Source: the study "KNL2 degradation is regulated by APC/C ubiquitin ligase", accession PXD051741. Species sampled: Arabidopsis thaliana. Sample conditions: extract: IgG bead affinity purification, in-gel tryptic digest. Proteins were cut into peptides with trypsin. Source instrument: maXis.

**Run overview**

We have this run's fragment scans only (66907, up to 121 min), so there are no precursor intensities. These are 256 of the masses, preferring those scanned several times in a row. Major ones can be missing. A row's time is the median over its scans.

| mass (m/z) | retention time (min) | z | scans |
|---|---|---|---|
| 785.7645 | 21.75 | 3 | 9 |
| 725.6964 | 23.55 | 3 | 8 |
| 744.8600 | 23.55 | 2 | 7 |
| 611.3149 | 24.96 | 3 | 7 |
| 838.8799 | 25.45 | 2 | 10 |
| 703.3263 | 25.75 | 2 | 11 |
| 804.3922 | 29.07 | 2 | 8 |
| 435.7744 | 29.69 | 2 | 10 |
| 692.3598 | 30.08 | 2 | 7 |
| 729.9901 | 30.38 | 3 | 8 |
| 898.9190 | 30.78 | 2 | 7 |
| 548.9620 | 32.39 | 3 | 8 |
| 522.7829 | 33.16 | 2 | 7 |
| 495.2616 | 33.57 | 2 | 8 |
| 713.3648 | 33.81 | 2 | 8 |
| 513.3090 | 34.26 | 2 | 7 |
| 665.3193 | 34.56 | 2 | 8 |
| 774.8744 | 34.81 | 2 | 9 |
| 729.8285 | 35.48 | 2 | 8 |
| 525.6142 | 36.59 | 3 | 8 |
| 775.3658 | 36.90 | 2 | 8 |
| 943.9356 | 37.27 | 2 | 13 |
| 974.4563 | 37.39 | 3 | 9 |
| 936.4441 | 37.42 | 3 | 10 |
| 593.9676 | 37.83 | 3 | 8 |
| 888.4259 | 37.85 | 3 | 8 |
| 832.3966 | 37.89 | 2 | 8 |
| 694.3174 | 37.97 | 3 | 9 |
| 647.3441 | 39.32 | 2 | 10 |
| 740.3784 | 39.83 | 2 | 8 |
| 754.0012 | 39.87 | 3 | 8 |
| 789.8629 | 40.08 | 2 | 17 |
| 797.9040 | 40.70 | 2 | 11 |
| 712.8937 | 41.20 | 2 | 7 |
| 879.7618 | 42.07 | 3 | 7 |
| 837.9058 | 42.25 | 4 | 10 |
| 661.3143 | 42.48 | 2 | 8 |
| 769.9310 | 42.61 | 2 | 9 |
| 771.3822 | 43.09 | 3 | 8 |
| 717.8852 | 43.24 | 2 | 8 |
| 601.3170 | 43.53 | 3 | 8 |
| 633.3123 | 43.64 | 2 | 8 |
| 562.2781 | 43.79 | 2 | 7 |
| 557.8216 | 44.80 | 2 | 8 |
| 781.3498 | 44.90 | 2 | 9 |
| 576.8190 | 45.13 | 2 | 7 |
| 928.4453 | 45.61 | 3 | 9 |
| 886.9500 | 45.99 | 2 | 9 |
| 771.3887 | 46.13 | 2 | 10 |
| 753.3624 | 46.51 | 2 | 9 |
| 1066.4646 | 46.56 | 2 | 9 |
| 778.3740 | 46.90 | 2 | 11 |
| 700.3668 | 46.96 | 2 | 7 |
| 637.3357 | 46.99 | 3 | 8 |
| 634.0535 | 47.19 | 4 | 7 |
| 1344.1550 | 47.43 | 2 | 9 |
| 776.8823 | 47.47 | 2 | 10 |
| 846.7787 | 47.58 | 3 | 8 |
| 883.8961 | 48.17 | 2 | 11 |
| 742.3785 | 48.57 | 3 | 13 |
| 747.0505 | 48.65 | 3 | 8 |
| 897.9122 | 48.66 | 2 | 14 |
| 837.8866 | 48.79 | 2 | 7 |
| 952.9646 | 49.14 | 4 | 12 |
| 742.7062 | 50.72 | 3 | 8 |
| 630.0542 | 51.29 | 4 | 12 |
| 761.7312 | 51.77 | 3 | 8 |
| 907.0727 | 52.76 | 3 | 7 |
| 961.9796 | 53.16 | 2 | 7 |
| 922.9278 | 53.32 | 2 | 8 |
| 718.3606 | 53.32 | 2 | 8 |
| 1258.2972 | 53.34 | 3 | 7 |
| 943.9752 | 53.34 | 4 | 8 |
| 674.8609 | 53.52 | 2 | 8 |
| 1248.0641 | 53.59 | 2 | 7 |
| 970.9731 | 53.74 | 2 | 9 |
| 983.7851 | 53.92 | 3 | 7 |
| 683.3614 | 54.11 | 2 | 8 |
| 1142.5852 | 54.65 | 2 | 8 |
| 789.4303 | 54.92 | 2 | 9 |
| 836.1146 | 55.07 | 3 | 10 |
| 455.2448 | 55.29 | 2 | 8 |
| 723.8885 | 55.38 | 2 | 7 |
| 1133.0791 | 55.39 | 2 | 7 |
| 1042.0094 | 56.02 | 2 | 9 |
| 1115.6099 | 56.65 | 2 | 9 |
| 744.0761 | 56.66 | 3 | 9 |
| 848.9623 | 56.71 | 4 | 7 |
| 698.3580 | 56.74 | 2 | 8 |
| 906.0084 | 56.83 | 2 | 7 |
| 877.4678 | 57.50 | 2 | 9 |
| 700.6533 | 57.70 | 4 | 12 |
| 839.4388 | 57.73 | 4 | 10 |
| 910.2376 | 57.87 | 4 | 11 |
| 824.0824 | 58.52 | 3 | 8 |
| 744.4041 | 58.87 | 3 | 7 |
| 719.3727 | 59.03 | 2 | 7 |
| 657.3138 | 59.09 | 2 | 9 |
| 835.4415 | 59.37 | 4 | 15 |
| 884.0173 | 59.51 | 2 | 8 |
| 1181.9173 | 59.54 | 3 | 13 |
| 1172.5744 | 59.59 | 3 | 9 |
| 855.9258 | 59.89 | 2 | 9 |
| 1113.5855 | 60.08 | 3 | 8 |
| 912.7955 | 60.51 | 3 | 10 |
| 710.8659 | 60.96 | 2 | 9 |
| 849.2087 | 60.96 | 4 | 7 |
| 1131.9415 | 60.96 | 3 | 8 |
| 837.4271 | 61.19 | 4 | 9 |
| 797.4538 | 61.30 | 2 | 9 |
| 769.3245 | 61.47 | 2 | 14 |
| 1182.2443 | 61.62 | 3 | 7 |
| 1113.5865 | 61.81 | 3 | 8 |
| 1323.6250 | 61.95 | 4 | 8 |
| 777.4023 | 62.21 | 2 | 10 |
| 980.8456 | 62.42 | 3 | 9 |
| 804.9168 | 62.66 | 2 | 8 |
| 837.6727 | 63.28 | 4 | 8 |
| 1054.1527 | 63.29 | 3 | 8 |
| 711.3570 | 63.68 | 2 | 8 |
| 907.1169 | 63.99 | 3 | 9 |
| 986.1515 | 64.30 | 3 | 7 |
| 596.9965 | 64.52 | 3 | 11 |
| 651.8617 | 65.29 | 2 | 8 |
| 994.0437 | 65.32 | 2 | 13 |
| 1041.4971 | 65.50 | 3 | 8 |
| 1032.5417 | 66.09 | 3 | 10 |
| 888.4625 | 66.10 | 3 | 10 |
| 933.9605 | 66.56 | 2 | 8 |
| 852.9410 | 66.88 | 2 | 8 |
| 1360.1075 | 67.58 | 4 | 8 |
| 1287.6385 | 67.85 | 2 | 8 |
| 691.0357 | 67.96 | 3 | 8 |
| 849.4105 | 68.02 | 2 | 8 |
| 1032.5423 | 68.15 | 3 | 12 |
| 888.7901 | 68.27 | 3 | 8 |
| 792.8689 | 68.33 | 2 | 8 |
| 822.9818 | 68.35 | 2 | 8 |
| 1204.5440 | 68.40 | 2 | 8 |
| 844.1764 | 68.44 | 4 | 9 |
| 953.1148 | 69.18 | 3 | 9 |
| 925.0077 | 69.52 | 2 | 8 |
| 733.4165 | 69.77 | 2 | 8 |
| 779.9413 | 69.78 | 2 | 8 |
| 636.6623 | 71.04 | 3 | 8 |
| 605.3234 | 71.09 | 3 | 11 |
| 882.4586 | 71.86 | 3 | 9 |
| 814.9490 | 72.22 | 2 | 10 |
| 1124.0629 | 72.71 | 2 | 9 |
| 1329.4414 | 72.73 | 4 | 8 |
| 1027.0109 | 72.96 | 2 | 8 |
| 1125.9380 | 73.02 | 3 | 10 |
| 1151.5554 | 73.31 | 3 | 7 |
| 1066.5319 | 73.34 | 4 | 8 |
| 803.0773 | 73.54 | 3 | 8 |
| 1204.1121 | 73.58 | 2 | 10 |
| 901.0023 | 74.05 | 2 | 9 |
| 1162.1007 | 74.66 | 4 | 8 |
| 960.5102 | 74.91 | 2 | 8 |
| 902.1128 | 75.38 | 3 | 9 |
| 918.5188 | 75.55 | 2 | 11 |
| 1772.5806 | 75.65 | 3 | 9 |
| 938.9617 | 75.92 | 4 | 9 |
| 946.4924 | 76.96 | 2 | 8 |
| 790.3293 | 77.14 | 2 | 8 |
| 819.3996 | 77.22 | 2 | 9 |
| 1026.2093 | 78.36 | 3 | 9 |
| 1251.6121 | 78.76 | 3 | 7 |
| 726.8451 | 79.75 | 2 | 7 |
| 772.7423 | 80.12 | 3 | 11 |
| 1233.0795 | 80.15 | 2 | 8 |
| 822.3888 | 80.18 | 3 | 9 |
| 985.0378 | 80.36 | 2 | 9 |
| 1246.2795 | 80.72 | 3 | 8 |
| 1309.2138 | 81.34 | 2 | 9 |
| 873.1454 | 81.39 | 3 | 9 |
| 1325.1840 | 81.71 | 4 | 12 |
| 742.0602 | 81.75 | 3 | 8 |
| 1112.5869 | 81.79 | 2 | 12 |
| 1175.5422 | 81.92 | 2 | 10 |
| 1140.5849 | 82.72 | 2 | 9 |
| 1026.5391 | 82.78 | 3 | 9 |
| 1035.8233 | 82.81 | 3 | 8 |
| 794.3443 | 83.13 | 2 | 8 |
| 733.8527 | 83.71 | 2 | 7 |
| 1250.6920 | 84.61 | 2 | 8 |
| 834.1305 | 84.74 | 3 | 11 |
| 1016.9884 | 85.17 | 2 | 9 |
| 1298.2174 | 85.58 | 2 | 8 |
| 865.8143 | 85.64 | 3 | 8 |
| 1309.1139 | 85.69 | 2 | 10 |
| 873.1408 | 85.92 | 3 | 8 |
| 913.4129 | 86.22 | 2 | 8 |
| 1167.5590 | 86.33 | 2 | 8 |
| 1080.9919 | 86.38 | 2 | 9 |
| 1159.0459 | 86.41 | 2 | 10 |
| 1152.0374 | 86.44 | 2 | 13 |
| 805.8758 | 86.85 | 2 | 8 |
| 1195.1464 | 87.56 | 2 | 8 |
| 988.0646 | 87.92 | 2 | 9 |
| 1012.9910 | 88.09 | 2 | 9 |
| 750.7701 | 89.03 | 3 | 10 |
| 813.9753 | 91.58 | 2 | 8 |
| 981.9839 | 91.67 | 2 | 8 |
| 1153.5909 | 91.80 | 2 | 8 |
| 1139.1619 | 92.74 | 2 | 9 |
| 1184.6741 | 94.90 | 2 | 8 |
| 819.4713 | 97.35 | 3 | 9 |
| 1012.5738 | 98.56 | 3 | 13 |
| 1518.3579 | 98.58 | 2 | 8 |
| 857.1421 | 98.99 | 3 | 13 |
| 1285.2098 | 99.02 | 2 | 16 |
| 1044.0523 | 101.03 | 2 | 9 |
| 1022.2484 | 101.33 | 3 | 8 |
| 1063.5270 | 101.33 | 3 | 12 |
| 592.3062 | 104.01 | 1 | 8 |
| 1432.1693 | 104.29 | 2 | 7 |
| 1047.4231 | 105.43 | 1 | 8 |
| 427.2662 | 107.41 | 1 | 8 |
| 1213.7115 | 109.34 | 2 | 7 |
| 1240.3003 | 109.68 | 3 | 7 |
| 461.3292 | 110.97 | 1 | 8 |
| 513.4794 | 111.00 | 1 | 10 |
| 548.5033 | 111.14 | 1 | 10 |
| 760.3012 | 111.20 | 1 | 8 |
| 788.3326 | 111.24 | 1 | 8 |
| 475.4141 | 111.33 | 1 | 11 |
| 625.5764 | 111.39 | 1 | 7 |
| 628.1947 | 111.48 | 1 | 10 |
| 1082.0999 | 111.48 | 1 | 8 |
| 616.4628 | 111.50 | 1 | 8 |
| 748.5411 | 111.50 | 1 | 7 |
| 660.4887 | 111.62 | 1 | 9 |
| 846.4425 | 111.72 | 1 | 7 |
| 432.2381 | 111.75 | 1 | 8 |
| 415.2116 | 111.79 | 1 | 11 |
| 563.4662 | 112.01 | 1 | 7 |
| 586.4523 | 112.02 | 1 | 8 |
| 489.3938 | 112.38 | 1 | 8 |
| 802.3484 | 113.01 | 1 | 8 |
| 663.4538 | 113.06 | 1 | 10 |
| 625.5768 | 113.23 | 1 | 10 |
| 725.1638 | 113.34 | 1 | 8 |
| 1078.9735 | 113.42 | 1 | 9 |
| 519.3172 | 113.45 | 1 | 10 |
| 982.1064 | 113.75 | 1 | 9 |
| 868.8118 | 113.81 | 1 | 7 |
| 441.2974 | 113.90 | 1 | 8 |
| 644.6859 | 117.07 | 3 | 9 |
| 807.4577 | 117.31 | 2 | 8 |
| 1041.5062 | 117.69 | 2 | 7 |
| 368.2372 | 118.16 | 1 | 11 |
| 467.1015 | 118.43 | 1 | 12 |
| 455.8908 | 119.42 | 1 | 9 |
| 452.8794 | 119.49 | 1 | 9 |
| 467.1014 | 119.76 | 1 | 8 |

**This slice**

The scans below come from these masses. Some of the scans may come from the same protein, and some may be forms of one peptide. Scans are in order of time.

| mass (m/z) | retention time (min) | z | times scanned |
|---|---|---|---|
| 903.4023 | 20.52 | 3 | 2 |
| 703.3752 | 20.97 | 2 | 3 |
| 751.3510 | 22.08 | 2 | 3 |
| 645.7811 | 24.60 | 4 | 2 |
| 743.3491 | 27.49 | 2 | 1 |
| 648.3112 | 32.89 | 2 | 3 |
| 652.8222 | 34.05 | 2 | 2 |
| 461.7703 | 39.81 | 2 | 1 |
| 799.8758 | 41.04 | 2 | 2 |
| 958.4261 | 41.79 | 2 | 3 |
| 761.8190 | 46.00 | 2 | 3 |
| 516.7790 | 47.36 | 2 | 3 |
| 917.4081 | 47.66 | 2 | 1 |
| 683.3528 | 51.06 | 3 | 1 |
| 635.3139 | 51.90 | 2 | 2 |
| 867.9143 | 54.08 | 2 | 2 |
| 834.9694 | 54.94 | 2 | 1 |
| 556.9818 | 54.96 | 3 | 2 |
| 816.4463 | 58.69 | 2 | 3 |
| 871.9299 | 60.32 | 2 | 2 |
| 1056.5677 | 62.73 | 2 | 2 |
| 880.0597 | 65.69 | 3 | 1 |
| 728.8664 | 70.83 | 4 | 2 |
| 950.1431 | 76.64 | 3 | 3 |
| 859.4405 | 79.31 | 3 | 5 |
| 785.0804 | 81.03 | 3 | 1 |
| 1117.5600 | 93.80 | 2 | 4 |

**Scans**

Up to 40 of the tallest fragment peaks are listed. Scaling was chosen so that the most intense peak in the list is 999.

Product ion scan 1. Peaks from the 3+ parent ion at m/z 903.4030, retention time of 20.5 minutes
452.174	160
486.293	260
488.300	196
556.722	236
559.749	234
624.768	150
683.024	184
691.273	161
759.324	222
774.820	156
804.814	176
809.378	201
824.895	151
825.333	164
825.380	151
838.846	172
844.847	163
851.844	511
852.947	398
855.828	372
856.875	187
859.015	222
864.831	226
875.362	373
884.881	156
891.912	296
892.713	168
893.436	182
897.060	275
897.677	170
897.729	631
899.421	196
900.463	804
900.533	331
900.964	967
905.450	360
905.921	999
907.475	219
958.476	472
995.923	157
Proposed peptide: KGHDADVEHEEDDATTSEQQPIEK, 60%
Ion assignments:
y4	486.293
b10++	559.749
b14++	774.820
b15++	825.333
prec-NH3+++	897.729
y8	958.476

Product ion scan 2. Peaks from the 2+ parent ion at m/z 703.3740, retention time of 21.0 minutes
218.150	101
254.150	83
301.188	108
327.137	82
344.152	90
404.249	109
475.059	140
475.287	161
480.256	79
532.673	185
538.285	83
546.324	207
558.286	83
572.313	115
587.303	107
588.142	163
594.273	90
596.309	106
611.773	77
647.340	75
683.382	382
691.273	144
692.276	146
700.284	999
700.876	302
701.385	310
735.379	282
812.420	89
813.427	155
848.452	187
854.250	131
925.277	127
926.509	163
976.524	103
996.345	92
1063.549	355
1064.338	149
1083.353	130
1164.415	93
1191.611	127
Proposed peptide: ITQSQIYDRPGK, 99%
Ion assignments:
y3	301.188
y8-NH3++	480.256
b5	558.286
y5	572.313
y10-H2O++	587.303
y10++	596.309
y6	735.379
y7	848.452
y8	976.524
y9	1063.549
y10	1191.611

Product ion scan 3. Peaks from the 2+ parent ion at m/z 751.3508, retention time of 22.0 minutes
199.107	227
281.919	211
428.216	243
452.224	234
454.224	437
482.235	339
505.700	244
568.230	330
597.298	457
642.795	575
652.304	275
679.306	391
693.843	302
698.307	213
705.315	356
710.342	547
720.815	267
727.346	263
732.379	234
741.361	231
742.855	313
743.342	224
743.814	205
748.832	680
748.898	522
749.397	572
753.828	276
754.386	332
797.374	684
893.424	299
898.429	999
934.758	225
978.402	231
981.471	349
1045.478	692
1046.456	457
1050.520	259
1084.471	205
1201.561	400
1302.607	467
Proposed peptide: AQTGVM[+15.9949]TAETGTYR, 90%
Ion assignments:
y5	597.298
y12-H2O++	642.795
b7	705.315
y7	797.374
y8	898.429
y9-CH4SO	981.471
y9	1045.478
b11-NH3	1046.456
y11	1201.561
y12	1302.607

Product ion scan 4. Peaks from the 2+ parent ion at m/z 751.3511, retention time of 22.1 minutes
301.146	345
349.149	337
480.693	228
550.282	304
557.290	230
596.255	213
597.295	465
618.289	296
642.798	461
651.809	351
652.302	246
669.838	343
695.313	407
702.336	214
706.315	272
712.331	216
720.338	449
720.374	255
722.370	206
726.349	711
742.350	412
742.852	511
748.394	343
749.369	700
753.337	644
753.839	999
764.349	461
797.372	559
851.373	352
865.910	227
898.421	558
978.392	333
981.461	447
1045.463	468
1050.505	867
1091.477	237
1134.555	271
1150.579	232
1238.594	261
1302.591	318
The same precursor as scan 3 and at about the same time. Shared peaks include scan 3's y5, y7, y8, y9 and y12.
Proposed peptide: AQTGVM[+15.9949]TAETGTYR, 99%
Ion assignments:
b3	301.146
y5	597.295
y12-H2O++	642.798
y12++	651.809
y6	726.349
prec-H2O++	742.350
prec-NH3++	742.852
y7	797.372
y8	898.421
y9-CH4SO	981.461
y9	1045.463
y12-CH4SO	1238.594
y12	1302.591

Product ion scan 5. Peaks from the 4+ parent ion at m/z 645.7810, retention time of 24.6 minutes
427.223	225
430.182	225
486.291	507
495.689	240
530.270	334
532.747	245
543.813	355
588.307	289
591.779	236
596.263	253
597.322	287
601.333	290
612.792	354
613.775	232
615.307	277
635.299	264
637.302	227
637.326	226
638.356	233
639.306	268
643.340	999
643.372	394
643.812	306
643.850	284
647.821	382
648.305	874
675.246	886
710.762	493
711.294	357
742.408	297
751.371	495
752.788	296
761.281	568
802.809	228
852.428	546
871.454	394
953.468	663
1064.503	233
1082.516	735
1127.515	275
Proposed peptide: GHDADVEHEEDDATTSEQQPIEK, 90%
Ion assignments:
y7-H2O++	427.223
y4	486.291
y9++	530.270
y5-NH3	597.322
b12++	675.246
b13++	710.762
y6	742.408
b14++	761.281
b15-H2O++	802.809
y7	871.454

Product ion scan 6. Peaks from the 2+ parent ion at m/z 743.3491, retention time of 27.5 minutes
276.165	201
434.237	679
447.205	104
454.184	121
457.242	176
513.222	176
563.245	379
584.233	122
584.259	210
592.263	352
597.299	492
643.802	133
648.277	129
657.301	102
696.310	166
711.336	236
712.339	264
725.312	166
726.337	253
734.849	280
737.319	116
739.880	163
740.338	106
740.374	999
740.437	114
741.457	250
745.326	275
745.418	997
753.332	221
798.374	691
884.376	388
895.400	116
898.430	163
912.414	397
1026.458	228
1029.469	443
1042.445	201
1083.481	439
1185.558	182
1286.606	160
Against scan 3, the neutral mass is about 16.00 Da lighter. The peaks in common include that scan's y5 and y8. Shifted by that mass: scan 3's y9 to 1029.469, y11 to 1185.558, y12 to 1286.606.
Proposed peptide: AQTGVMTAETGTYR, 90%
Ion assignments:
b5	457.242
y5	597.299
y12++	643.802
y6	726.337
prec-NH3++	734.849
y8	898.430
y9	1029.469
y11	1185.558
y12	1286.606
Another precursor seems to contribute: ANMHELGMGTTGNNSNYGTTR (3+, m/z 742.66): y2 276.165, y4 434.237, b4 454.184, b6 696.310, b7 753.332, y7 798.374, b8 884.376, y8 912.414, y9 1026.458, b10 1042.445, y10 1083.481

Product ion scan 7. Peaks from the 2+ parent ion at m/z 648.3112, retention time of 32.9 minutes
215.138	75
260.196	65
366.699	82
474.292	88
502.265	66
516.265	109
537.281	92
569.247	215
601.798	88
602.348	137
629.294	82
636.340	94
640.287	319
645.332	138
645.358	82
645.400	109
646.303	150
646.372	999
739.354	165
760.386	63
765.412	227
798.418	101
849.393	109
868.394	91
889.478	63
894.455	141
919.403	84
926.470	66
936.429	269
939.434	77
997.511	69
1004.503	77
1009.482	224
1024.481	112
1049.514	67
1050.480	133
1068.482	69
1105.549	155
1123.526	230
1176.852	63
Proposed peptide: ATNDEYQDVLK, 99%
Ion assignments:
y2	260.196
y4	474.292
y5	602.348
y6	765.412
y7	894.455
y8	1009.482
y9	1123.526

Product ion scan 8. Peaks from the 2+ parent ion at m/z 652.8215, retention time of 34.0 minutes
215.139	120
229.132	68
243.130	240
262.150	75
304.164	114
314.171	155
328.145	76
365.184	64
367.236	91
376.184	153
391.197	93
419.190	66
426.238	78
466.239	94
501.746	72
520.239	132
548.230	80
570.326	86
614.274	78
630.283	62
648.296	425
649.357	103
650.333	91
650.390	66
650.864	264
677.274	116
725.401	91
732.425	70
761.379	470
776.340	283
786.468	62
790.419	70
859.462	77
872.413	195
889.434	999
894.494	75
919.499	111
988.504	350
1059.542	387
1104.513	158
Proposed peptide: SISQIVEEDER, 99%
Ion assignments:
y2	304.164
y3	419.190
y4	548.230
y5	677.274
y6	776.340
y7-NH3	872.413
y7	889.434
y9	1104.513
Another precursor seems to contribute: ELAVQIQEESR (2+, m/z 651.34): y2 262.150, b3 314.171, y4 520.239, y5 648.296, y6 761.379, y8 988.504, y9 1059.542

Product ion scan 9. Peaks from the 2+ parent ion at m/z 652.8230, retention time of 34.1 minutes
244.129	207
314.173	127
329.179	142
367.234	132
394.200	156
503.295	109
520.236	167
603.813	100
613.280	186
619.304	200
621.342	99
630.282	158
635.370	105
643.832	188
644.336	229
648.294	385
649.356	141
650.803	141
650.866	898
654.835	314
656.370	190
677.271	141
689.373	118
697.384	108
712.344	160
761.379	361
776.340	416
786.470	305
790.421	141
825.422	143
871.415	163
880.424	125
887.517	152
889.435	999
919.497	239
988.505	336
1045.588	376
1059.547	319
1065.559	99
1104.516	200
The same precursor as scan 8 and at about the same time. The peaks in common include scan 8's y5, y6, y7 and y9.
Proposed peptide: SISQIVEEDER, 90%
Ion assignments:
y5	677.271
y6	776.340
y7-H2O	871.415
y7	889.435
y9	1104.516
Another precursor seems to contribute: ELAVQIQEESR (2+, m/z 651.34): b3 314.173, y4 520.236, y5 648.294, y6 761.379, y8 988.505, y9 1059.547

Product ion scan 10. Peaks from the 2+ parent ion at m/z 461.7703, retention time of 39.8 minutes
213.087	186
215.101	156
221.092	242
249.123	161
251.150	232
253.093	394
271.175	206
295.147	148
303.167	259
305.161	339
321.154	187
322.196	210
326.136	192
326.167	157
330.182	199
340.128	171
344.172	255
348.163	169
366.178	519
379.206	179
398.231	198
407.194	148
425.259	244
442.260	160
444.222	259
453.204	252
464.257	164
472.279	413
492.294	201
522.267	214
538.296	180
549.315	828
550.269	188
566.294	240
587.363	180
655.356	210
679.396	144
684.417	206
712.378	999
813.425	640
Proposed peptide: HLDSPLLK, 25%
Ion assignments:
b2	251.150
b3-H2O	348.163
b3	366.178
b4	453.204
a5	522.267
b5	550.269
y6-NH3	655.356

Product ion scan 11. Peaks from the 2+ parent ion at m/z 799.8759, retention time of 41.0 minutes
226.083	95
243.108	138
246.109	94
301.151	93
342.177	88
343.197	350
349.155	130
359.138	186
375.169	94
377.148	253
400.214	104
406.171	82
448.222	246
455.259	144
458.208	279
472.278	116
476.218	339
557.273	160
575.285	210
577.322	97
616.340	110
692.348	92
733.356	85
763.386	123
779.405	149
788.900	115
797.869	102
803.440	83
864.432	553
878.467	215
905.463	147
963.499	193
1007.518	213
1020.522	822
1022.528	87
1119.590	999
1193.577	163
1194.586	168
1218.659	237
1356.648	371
Proposed peptide: NQYGEEVYNEVVR, 99%
Ion assignments:
b2-NH3	226.083
b2	243.108
b3	406.171
y5	616.340
y6	779.405
y7	878.467
y8	1007.518
y10	1193.577
y10 M+1	1194.586
y11	1356.648

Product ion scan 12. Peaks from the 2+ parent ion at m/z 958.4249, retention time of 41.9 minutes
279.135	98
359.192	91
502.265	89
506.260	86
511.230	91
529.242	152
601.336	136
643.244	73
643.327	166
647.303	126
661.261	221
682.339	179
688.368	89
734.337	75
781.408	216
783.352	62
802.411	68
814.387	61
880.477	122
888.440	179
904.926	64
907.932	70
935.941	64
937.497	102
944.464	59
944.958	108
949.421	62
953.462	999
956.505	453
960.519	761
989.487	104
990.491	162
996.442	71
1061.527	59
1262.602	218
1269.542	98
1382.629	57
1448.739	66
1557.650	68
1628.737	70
Proposed peptide: SDALM[+15.9949]LSGESAM[+15.9949]GQFPDK, 90%
Ion assignments:
y3	359.192
y4	506.260
b6	647.303
b7	734.337
prec-H2O++	949.421
y9	996.442
y12	1269.542
y13	1382.629
b15	1557.650

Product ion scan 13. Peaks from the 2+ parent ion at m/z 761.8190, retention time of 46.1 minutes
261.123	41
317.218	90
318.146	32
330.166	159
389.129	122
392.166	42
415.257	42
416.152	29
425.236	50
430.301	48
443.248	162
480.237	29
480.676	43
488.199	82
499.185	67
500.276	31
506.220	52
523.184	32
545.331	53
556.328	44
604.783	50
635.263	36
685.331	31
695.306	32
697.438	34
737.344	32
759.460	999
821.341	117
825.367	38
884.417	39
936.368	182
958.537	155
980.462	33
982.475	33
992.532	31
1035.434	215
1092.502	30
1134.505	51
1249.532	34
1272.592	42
Proposed peptide: DSADVVDWEDSER, 99%
Ion assignments:
b4	389.129
b5	488.199
y4	506.220
y5	635.263
y6	821.341
y7	936.368
y8	1035.434
y9	1134.505
y10	1249.532

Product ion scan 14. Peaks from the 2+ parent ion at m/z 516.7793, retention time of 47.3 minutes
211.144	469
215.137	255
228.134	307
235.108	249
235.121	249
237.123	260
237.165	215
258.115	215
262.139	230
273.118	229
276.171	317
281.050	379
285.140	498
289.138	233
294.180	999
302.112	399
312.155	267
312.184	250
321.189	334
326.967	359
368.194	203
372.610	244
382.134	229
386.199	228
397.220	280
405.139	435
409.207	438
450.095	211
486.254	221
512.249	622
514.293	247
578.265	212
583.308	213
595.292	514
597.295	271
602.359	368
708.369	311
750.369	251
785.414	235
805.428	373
Proposed peptide: VQPIWDFK, 99%
Ion assignments:
b2	228.134
y2-H2O	276.171
y4-H2O++	289.138
y2	294.180
PIW internal	397.220
y3	409.207
PIWD internal	512.249
y4-NH3	578.265
y4	595.292
y5	708.369
y6	805.428

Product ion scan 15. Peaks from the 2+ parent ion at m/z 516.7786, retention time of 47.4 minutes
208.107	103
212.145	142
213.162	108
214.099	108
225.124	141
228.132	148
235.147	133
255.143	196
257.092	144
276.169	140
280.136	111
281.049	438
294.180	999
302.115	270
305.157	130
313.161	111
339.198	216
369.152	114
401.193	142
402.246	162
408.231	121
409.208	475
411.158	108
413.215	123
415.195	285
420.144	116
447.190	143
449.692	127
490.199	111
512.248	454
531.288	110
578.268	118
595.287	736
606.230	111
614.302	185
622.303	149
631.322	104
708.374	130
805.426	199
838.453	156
Same precursor as scan 14 and at about the same time. Shared peaks include scan 14's b2, y2, y3, y4, y5 and y6.
Proposed peptide: VQPIWDFK, 99%
Ion assignments:
b2	228.132
y2-H2O	276.169
y2	294.180
y3	409.208
IWD internal	415.195
PIWD internal	512.248
y4-NH3	578.268
y4	595.287
y5	708.374
y6	805.426

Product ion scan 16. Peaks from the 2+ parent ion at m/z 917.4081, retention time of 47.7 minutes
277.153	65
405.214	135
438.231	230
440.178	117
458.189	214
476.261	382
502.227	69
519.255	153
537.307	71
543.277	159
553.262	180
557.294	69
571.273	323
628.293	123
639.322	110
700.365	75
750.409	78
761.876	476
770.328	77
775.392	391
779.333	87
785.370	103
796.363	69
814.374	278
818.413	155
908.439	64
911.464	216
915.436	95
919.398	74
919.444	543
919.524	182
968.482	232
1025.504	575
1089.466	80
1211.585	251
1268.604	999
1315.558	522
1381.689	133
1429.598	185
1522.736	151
Proposed peptide: LYQNPEGDDYYPFGR, 90%
Ion assignments:
b2	277.153
b3	405.214
y4	476.261
b4-NH3	502.227
b4	519.255
y5	639.322
y13-H2O++	770.328
y13++	779.333
y9	1089.466
y11	1315.558
y12	1429.598

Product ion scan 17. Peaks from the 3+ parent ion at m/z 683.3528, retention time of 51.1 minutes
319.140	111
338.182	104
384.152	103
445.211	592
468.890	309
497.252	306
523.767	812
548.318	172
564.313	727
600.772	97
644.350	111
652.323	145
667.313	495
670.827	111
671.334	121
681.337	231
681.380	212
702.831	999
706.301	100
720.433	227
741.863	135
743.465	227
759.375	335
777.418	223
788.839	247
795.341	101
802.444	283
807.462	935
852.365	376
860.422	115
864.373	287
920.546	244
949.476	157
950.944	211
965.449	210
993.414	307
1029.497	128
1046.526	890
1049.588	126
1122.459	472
Proposed peptide: THVPIPNDGTDVWEINLK, 60%
Ion assignments:
b3	338.182
b5	548.318
y13-H2O++	741.863
y6	802.444

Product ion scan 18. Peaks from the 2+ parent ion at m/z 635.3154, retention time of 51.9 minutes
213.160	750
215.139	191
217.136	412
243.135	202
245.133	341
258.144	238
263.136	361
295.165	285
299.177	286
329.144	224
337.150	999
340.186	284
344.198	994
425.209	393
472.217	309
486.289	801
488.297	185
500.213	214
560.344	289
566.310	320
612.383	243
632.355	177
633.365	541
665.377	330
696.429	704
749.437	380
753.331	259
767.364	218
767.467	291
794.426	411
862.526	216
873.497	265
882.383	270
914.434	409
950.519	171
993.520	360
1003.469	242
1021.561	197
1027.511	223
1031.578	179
Proposed peptide: EFAQEVFIMR, 60%
Ion assignments:
y4	566.310
y5	665.377
y6	794.426
y8	993.520

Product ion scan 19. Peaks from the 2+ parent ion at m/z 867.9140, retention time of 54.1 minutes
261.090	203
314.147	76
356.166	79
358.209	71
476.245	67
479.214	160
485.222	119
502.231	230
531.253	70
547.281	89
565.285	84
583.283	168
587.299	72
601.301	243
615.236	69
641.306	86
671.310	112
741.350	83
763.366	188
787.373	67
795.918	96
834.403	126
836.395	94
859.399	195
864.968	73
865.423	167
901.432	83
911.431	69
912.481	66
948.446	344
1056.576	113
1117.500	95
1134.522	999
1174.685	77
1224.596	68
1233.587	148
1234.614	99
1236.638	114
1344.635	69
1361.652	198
Proposed peptide: EMIQVWNANEELMK, 99%
Ion assignments:
b2	261.090
b3-H2O	356.166
b4	502.231
b5-H2O	583.283
b5	601.301
y6	763.366
b6	787.373
y7	834.403
prec-NH3++	859.399
b7	901.432
y8	948.446
y9-NH3	1117.500
y9	1134.522
y10	1233.587
y11-NH3	1344.635
y11	1361.652

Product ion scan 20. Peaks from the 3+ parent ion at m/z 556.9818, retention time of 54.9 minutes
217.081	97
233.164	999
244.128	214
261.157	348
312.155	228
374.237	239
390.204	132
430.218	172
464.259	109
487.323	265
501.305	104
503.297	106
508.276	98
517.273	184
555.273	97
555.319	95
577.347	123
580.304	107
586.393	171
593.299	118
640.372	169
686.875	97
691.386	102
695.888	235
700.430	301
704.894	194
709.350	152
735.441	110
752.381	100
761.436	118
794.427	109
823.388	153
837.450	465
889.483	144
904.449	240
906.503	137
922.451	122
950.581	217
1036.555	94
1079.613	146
Proposed peptide: FLESLELHNVLLNK, 99%
Ion assignments:
ES internal	217.081
a2	233.164
y2-NH3	244.128
b2	261.157
y3	374.237
b3	390.204
LHNV internal	464.259
y4	487.323
y5	586.393
y11++	640.372
b12-H2O++	695.888
y6	700.430
b12++	704.894
y13++	761.436
y8	950.581
y9	1079.613

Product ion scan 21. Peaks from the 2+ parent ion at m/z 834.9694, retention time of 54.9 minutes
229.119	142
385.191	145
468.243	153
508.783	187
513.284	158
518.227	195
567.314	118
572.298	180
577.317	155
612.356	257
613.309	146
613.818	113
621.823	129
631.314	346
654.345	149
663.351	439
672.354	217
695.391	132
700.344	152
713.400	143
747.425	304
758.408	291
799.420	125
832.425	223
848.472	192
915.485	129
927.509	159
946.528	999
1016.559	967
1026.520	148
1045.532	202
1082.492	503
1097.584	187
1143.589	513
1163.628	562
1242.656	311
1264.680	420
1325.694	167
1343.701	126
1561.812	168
Proposed peptide: FLESLELHNVLLNK, 60%
Ion assignments:
b5-H2O	572.298

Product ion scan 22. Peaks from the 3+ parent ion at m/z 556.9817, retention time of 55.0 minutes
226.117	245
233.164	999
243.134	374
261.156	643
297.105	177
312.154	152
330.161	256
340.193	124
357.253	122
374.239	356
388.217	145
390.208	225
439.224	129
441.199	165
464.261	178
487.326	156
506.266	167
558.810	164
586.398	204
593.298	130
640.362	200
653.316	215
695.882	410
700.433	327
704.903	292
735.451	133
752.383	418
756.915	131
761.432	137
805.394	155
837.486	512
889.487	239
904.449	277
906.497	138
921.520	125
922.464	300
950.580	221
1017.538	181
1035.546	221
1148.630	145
The same precursor as scan 20 and at about the same time. Recurring here: scan 20's b12++, y3, y4, y5, y6, y8, y11++ and y13++.
Proposed peptide: FLESLELHNVLLNK, 99%
Ion assignments:
a2	233.164
LE internal	243.134
b2	261.156
y3	374.239
b3	390.208
LHNV internal	464.261
y4	487.326
y5	586.398
y11++	640.362
b12-H2O++	695.882
y6	700.433
b12++	704.903
y13++	761.432
y7	837.486
y8	950.580

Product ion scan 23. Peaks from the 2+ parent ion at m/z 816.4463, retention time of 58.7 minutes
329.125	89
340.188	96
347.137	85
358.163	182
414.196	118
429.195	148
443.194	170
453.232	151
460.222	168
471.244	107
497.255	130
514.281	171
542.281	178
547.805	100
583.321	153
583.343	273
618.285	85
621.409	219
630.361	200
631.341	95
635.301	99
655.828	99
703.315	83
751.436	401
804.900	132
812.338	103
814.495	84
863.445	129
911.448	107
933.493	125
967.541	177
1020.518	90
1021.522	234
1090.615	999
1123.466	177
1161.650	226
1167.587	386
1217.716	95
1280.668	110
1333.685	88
Proposed peptide: EDLLAPEIPAPPEIK, 90%
Ion assignments:
PEI internal	340.188
b3	358.163
b4-H2O	453.232
b4	471.244
b5	542.281
y5	583.343
y7	751.436
b8-H2O	863.445
y10	1090.615
y11	1161.650

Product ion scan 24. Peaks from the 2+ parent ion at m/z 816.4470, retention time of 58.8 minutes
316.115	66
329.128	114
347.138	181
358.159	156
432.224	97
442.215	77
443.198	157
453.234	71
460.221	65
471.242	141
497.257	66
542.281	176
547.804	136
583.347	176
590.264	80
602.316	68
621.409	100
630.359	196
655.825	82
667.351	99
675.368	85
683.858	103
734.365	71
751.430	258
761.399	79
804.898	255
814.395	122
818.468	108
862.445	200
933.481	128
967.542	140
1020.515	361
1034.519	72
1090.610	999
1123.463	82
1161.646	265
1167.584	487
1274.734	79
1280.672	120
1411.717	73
Same precursor as scan 23 and at about the same time. Recurring here: scan 23's b3, b4, b5, y5, y7, y10 and y11.
Proposed peptide: EDLLAPEIPAPPEIK, 90%
Ion assignments:
b3	358.159
b4-H2O	453.234
b4	471.242
b5	542.281
y5	583.347
y7	751.430
y10	1090.610
y11	1161.646
y12	1274.734

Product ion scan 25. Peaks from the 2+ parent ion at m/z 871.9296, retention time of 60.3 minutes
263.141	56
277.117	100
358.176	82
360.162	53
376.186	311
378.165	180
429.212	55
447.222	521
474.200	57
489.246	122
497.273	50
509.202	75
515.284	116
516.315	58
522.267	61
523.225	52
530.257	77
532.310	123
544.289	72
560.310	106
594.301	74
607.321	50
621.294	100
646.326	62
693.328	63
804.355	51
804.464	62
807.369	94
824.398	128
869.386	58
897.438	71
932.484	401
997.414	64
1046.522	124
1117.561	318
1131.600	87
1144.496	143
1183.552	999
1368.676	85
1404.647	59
Proposed peptide: EFVAIPAGSWYNFNK, 90%
Ion assignments:
b2	277.117
b3-H2O	358.176
b3	376.186
b4-H2O	429.212
b4	447.222
y4	522.267
a5	532.310
b5	560.310
y10	1183.552

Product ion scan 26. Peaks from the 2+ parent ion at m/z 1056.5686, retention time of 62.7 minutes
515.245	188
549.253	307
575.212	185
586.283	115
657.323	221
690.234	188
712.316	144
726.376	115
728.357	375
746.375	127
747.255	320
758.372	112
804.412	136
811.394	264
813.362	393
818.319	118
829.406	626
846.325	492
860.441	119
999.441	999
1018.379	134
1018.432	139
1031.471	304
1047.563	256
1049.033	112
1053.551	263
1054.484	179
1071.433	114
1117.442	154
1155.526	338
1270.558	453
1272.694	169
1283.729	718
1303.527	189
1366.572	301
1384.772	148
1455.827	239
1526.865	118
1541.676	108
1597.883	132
Proposed peptide: GDTAVAAAATPGTNIAELIISR, 60%
Ion assignments:
b6	515.245
b7	586.283
b8	657.323
b9	728.357
b10-H2O	811.394
b10	829.406
prec-H2O++	1047.563
y12	1283.729
y13	1384.772
y14	1455.827
y15	1526.865
y16	1597.883

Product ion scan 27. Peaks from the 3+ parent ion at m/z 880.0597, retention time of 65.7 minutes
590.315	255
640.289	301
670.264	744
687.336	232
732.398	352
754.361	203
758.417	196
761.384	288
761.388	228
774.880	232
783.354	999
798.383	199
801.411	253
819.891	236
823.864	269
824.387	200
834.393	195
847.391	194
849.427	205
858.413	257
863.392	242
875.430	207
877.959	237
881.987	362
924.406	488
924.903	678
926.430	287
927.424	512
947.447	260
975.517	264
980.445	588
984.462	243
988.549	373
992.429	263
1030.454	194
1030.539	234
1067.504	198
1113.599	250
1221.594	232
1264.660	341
Proposed peptide: [-17.0265]-QSDIEDAHLPGFEDDLWNHFNR, 60%
Ion assignments:
y5	687.336
y13++	823.864
y16++	984.462
b9	992.429

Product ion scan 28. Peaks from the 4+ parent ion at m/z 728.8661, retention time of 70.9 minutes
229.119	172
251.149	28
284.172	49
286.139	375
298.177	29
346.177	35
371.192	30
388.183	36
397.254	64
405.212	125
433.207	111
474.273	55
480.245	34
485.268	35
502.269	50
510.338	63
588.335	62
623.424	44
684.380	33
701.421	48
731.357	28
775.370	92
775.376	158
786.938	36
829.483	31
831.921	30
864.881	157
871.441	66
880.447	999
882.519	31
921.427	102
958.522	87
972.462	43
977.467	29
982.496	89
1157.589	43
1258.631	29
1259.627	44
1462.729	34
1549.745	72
Proposed peptide: LWEHDSTQRPDFSEIIEQLQEIAK, 90%
Ion assignments:
IEQ internal	371.192
y5	588.335
y6-NH3	684.380
y6	701.421
y7	829.483
y14++	831.921
b14++	864.881
y15-H2O++	871.441
y15++	880.447
b15++	921.427
y8	958.522

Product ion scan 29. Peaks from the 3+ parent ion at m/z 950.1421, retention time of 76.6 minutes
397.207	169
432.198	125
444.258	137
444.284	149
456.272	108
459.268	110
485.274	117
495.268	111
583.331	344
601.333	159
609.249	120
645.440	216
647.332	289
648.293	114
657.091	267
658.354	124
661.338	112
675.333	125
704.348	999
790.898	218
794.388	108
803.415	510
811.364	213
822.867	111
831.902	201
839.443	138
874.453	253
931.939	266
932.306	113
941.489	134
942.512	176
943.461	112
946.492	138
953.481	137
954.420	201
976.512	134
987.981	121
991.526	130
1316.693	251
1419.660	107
Proposed peptide: LIC[+57.0215]TIGPATC[+57.0215]GFEQLEALAVGGMNVAR, 90%
Ion assignments:
y4	459.268
b5-H2O	583.331
b5	601.333
y6	647.332
b6	658.354
y7	704.348
y8	803.415
y9	874.453

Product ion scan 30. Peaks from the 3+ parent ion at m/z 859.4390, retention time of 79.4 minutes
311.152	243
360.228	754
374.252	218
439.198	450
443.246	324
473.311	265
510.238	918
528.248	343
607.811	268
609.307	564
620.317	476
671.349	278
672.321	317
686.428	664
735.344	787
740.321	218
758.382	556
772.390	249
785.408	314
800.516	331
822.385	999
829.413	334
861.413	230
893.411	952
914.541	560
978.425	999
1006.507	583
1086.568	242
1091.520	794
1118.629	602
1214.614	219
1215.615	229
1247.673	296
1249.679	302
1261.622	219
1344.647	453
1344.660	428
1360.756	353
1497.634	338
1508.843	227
Proposed peptide: IESIDSLTNLEEIILASDGAM[+15.9949]VAR, 90%
Ion assignments:
b4	443.246
y6	620.317
y7-CH4SO	671.349
y7	735.344
b7	758.382
y8	822.385
y9-CH4SO	829.413
y9	893.411
y10	1006.507
b10	1086.568
b11	1215.615
b12	1344.647
y13-NH3	1344.660

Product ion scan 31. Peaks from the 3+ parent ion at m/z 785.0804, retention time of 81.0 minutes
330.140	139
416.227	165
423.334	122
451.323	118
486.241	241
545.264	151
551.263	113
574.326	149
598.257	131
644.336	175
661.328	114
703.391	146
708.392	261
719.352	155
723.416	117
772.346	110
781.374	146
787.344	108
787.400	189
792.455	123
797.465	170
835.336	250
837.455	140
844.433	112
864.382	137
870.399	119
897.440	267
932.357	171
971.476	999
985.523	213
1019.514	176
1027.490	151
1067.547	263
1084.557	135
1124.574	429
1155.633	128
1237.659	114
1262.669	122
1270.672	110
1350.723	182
Proposed peptide: FVWPWVGLVANIPTEVEPSGR, 90%
Ion assignments:
y4	416.227
y9++	486.241
y5	545.264
y6	644.336
y9	971.476
b8	985.523
y10-NH3	1067.547
y10	1084.557
b10	1155.633

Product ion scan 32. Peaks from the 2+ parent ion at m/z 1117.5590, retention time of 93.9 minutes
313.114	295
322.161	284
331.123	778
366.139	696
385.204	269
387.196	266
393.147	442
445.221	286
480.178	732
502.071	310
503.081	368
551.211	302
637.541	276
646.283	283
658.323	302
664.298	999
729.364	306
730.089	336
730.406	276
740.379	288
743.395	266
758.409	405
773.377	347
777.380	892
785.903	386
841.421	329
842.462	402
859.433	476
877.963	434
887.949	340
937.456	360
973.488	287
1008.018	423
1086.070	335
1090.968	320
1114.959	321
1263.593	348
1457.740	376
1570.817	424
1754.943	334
Proposed peptide: IESIDSLTNLEEIILASDGAM, 90%
Ion assignments:
ASDG internal	331.123
y4	393.147
y5	480.178
y6	551.211
y7-H2O	646.283
y7	664.298
b7-H2O	740.379
y8	777.380
b8-H2O	841.421
b8	859.433
b9	973.488
b13	1457.740
b14	1570.817
b16	1754.943

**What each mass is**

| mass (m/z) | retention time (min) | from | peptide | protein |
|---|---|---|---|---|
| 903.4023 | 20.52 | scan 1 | KGHDADVEHEEDDATTSEQQPIEK (uncertain) | LARP6B, if the peptide is right |
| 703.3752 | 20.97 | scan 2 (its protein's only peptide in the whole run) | ITQSQIYDRPGK | DEX1 (rests on one peptide) |
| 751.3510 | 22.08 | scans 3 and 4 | AQTGVM[+15.9949]TAETGTYR | STY46 |
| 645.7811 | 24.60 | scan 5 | GHDADVEHEEDDATTSEQQPIEK | LARP6B |
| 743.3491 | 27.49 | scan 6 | AQTGVMTAETGTYR | STY46 |
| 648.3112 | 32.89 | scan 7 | ATNDEYQDVLK | hypothetical protein (A0A7G2FNP1) |
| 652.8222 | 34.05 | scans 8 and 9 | SISQIVEEDER | hypothetical protein (A0A7G2FNP1) |
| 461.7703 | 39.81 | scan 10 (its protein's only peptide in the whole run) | HLDSPLLK (only a guess) | At4g11170, if the peptide is right (rests on one peptide) |
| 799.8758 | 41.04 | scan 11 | NQYGEEVYNEVVR | hypothetical protein (A0A7G2FNP1) |
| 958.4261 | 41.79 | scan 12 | SDALM[+15.9949]LSGESAM[+15.9949]GQFPDK | PKP1 |
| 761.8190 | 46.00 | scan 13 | DSADVVDWEDSER | Uncharacterized protein (A0A178V8C7) |
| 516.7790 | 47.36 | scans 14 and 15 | VQPIWDFK | hypothetical protein (A0A7G2FNP1) |
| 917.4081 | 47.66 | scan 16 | LYQNPEGDDYYPFGR | Uncharacterized protein (A0A178V8C7) |
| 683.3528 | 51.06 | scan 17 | THVPIPNDGTDVWEINLK (uncertain) | STY46, if the peptide is right |
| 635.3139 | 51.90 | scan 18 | EFAQEVFIMR (uncertain) | STY46, if the peptide is right |
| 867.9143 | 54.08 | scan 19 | EMIQVWNANEELMK | hypothetical protein (A0A7G2FNP1) |
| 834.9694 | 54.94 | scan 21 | FLESLELHNVLLNK (uncertain) | hypothetical protein (A0A7G2FNP1), if the peptide is right |
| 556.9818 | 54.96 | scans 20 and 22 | FLESLELHNVLLNK | hypothetical protein (A0A7G2FNP1) |
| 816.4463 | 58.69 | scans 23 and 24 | EDLLAPEIPAPPEIK | RAP74 |
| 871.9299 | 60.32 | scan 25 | EFVAIPAGSWYNFNK | RAP74 |
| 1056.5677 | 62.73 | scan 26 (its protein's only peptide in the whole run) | GDTAVAAAATPGTNIAELIISR (uncertain) | Ribonuclease (A0A178UKN7), if the peptide is right (rests on one peptide) |
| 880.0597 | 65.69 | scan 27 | [-17.0265]-QSDIEDAHLPGFEDDLWNHFNR (uncertain) | STY46, if the peptide is right |
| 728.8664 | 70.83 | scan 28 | LWEHDSTQRPDFSEIIEQLQEIAK | STY46 |
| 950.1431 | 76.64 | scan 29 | LIC[+57.0215]TIGPATC[+57.0215]GFEQLEALAVGGMNVAR | PKP1 |
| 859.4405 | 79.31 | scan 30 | IESIDSLTNLEEIILASDGAM[+15.9949]VAR | PKP1 |
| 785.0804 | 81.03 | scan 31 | FVWPWVGLVANIPTEVEPSGR | hypothetical protein (A0A7G2FNP1) |
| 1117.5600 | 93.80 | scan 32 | IESIDSLTNLEEIILASDGAM | PKP1 |

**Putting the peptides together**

- Scans 3, 4, 6 and 28: 2 peptides of Serine/threonine-protein kinase STY46 (STY46, F4JTP5). These scans cover residues 437-450 and 521-544 of its 575 residues. Scans 17, 18 and 27 may belong here too.
- Scans 7, 8, 9, 11, 14, 15, 19, 20, 22 and 31: 7 peptides of hypothetical protein (AT9943_LOCUS22595, A0A7G2FNP1). These scans cover residues 34-54, 77-84, 160-170, 203-216, 384-408 and 488-500 of its 855 residues. Scan 21 may belong here too.
- Scans 12, 29, 30 and 32: 4 peptides of Plastidial pyruvate kinase 1, chloroplastic (PKP1, Q9LIK0). These scans cover residues 121-147, 345-368 and 430-447 of its 596 residues.
- Scans 13 and 16: 2 peptides of Uncharacterized protein (AXX17_At3g44550, A0A178V8C7). These scans cover residues 645-657 and 807-821 of its 2221 residues.
- Scans 23, 24 and 25: 2 peptides of Transcription initiation factor IIF subunit alpha (RAP74, Q9SU25). These scans cover residues 148-162 and 308-322 of its 649 residues.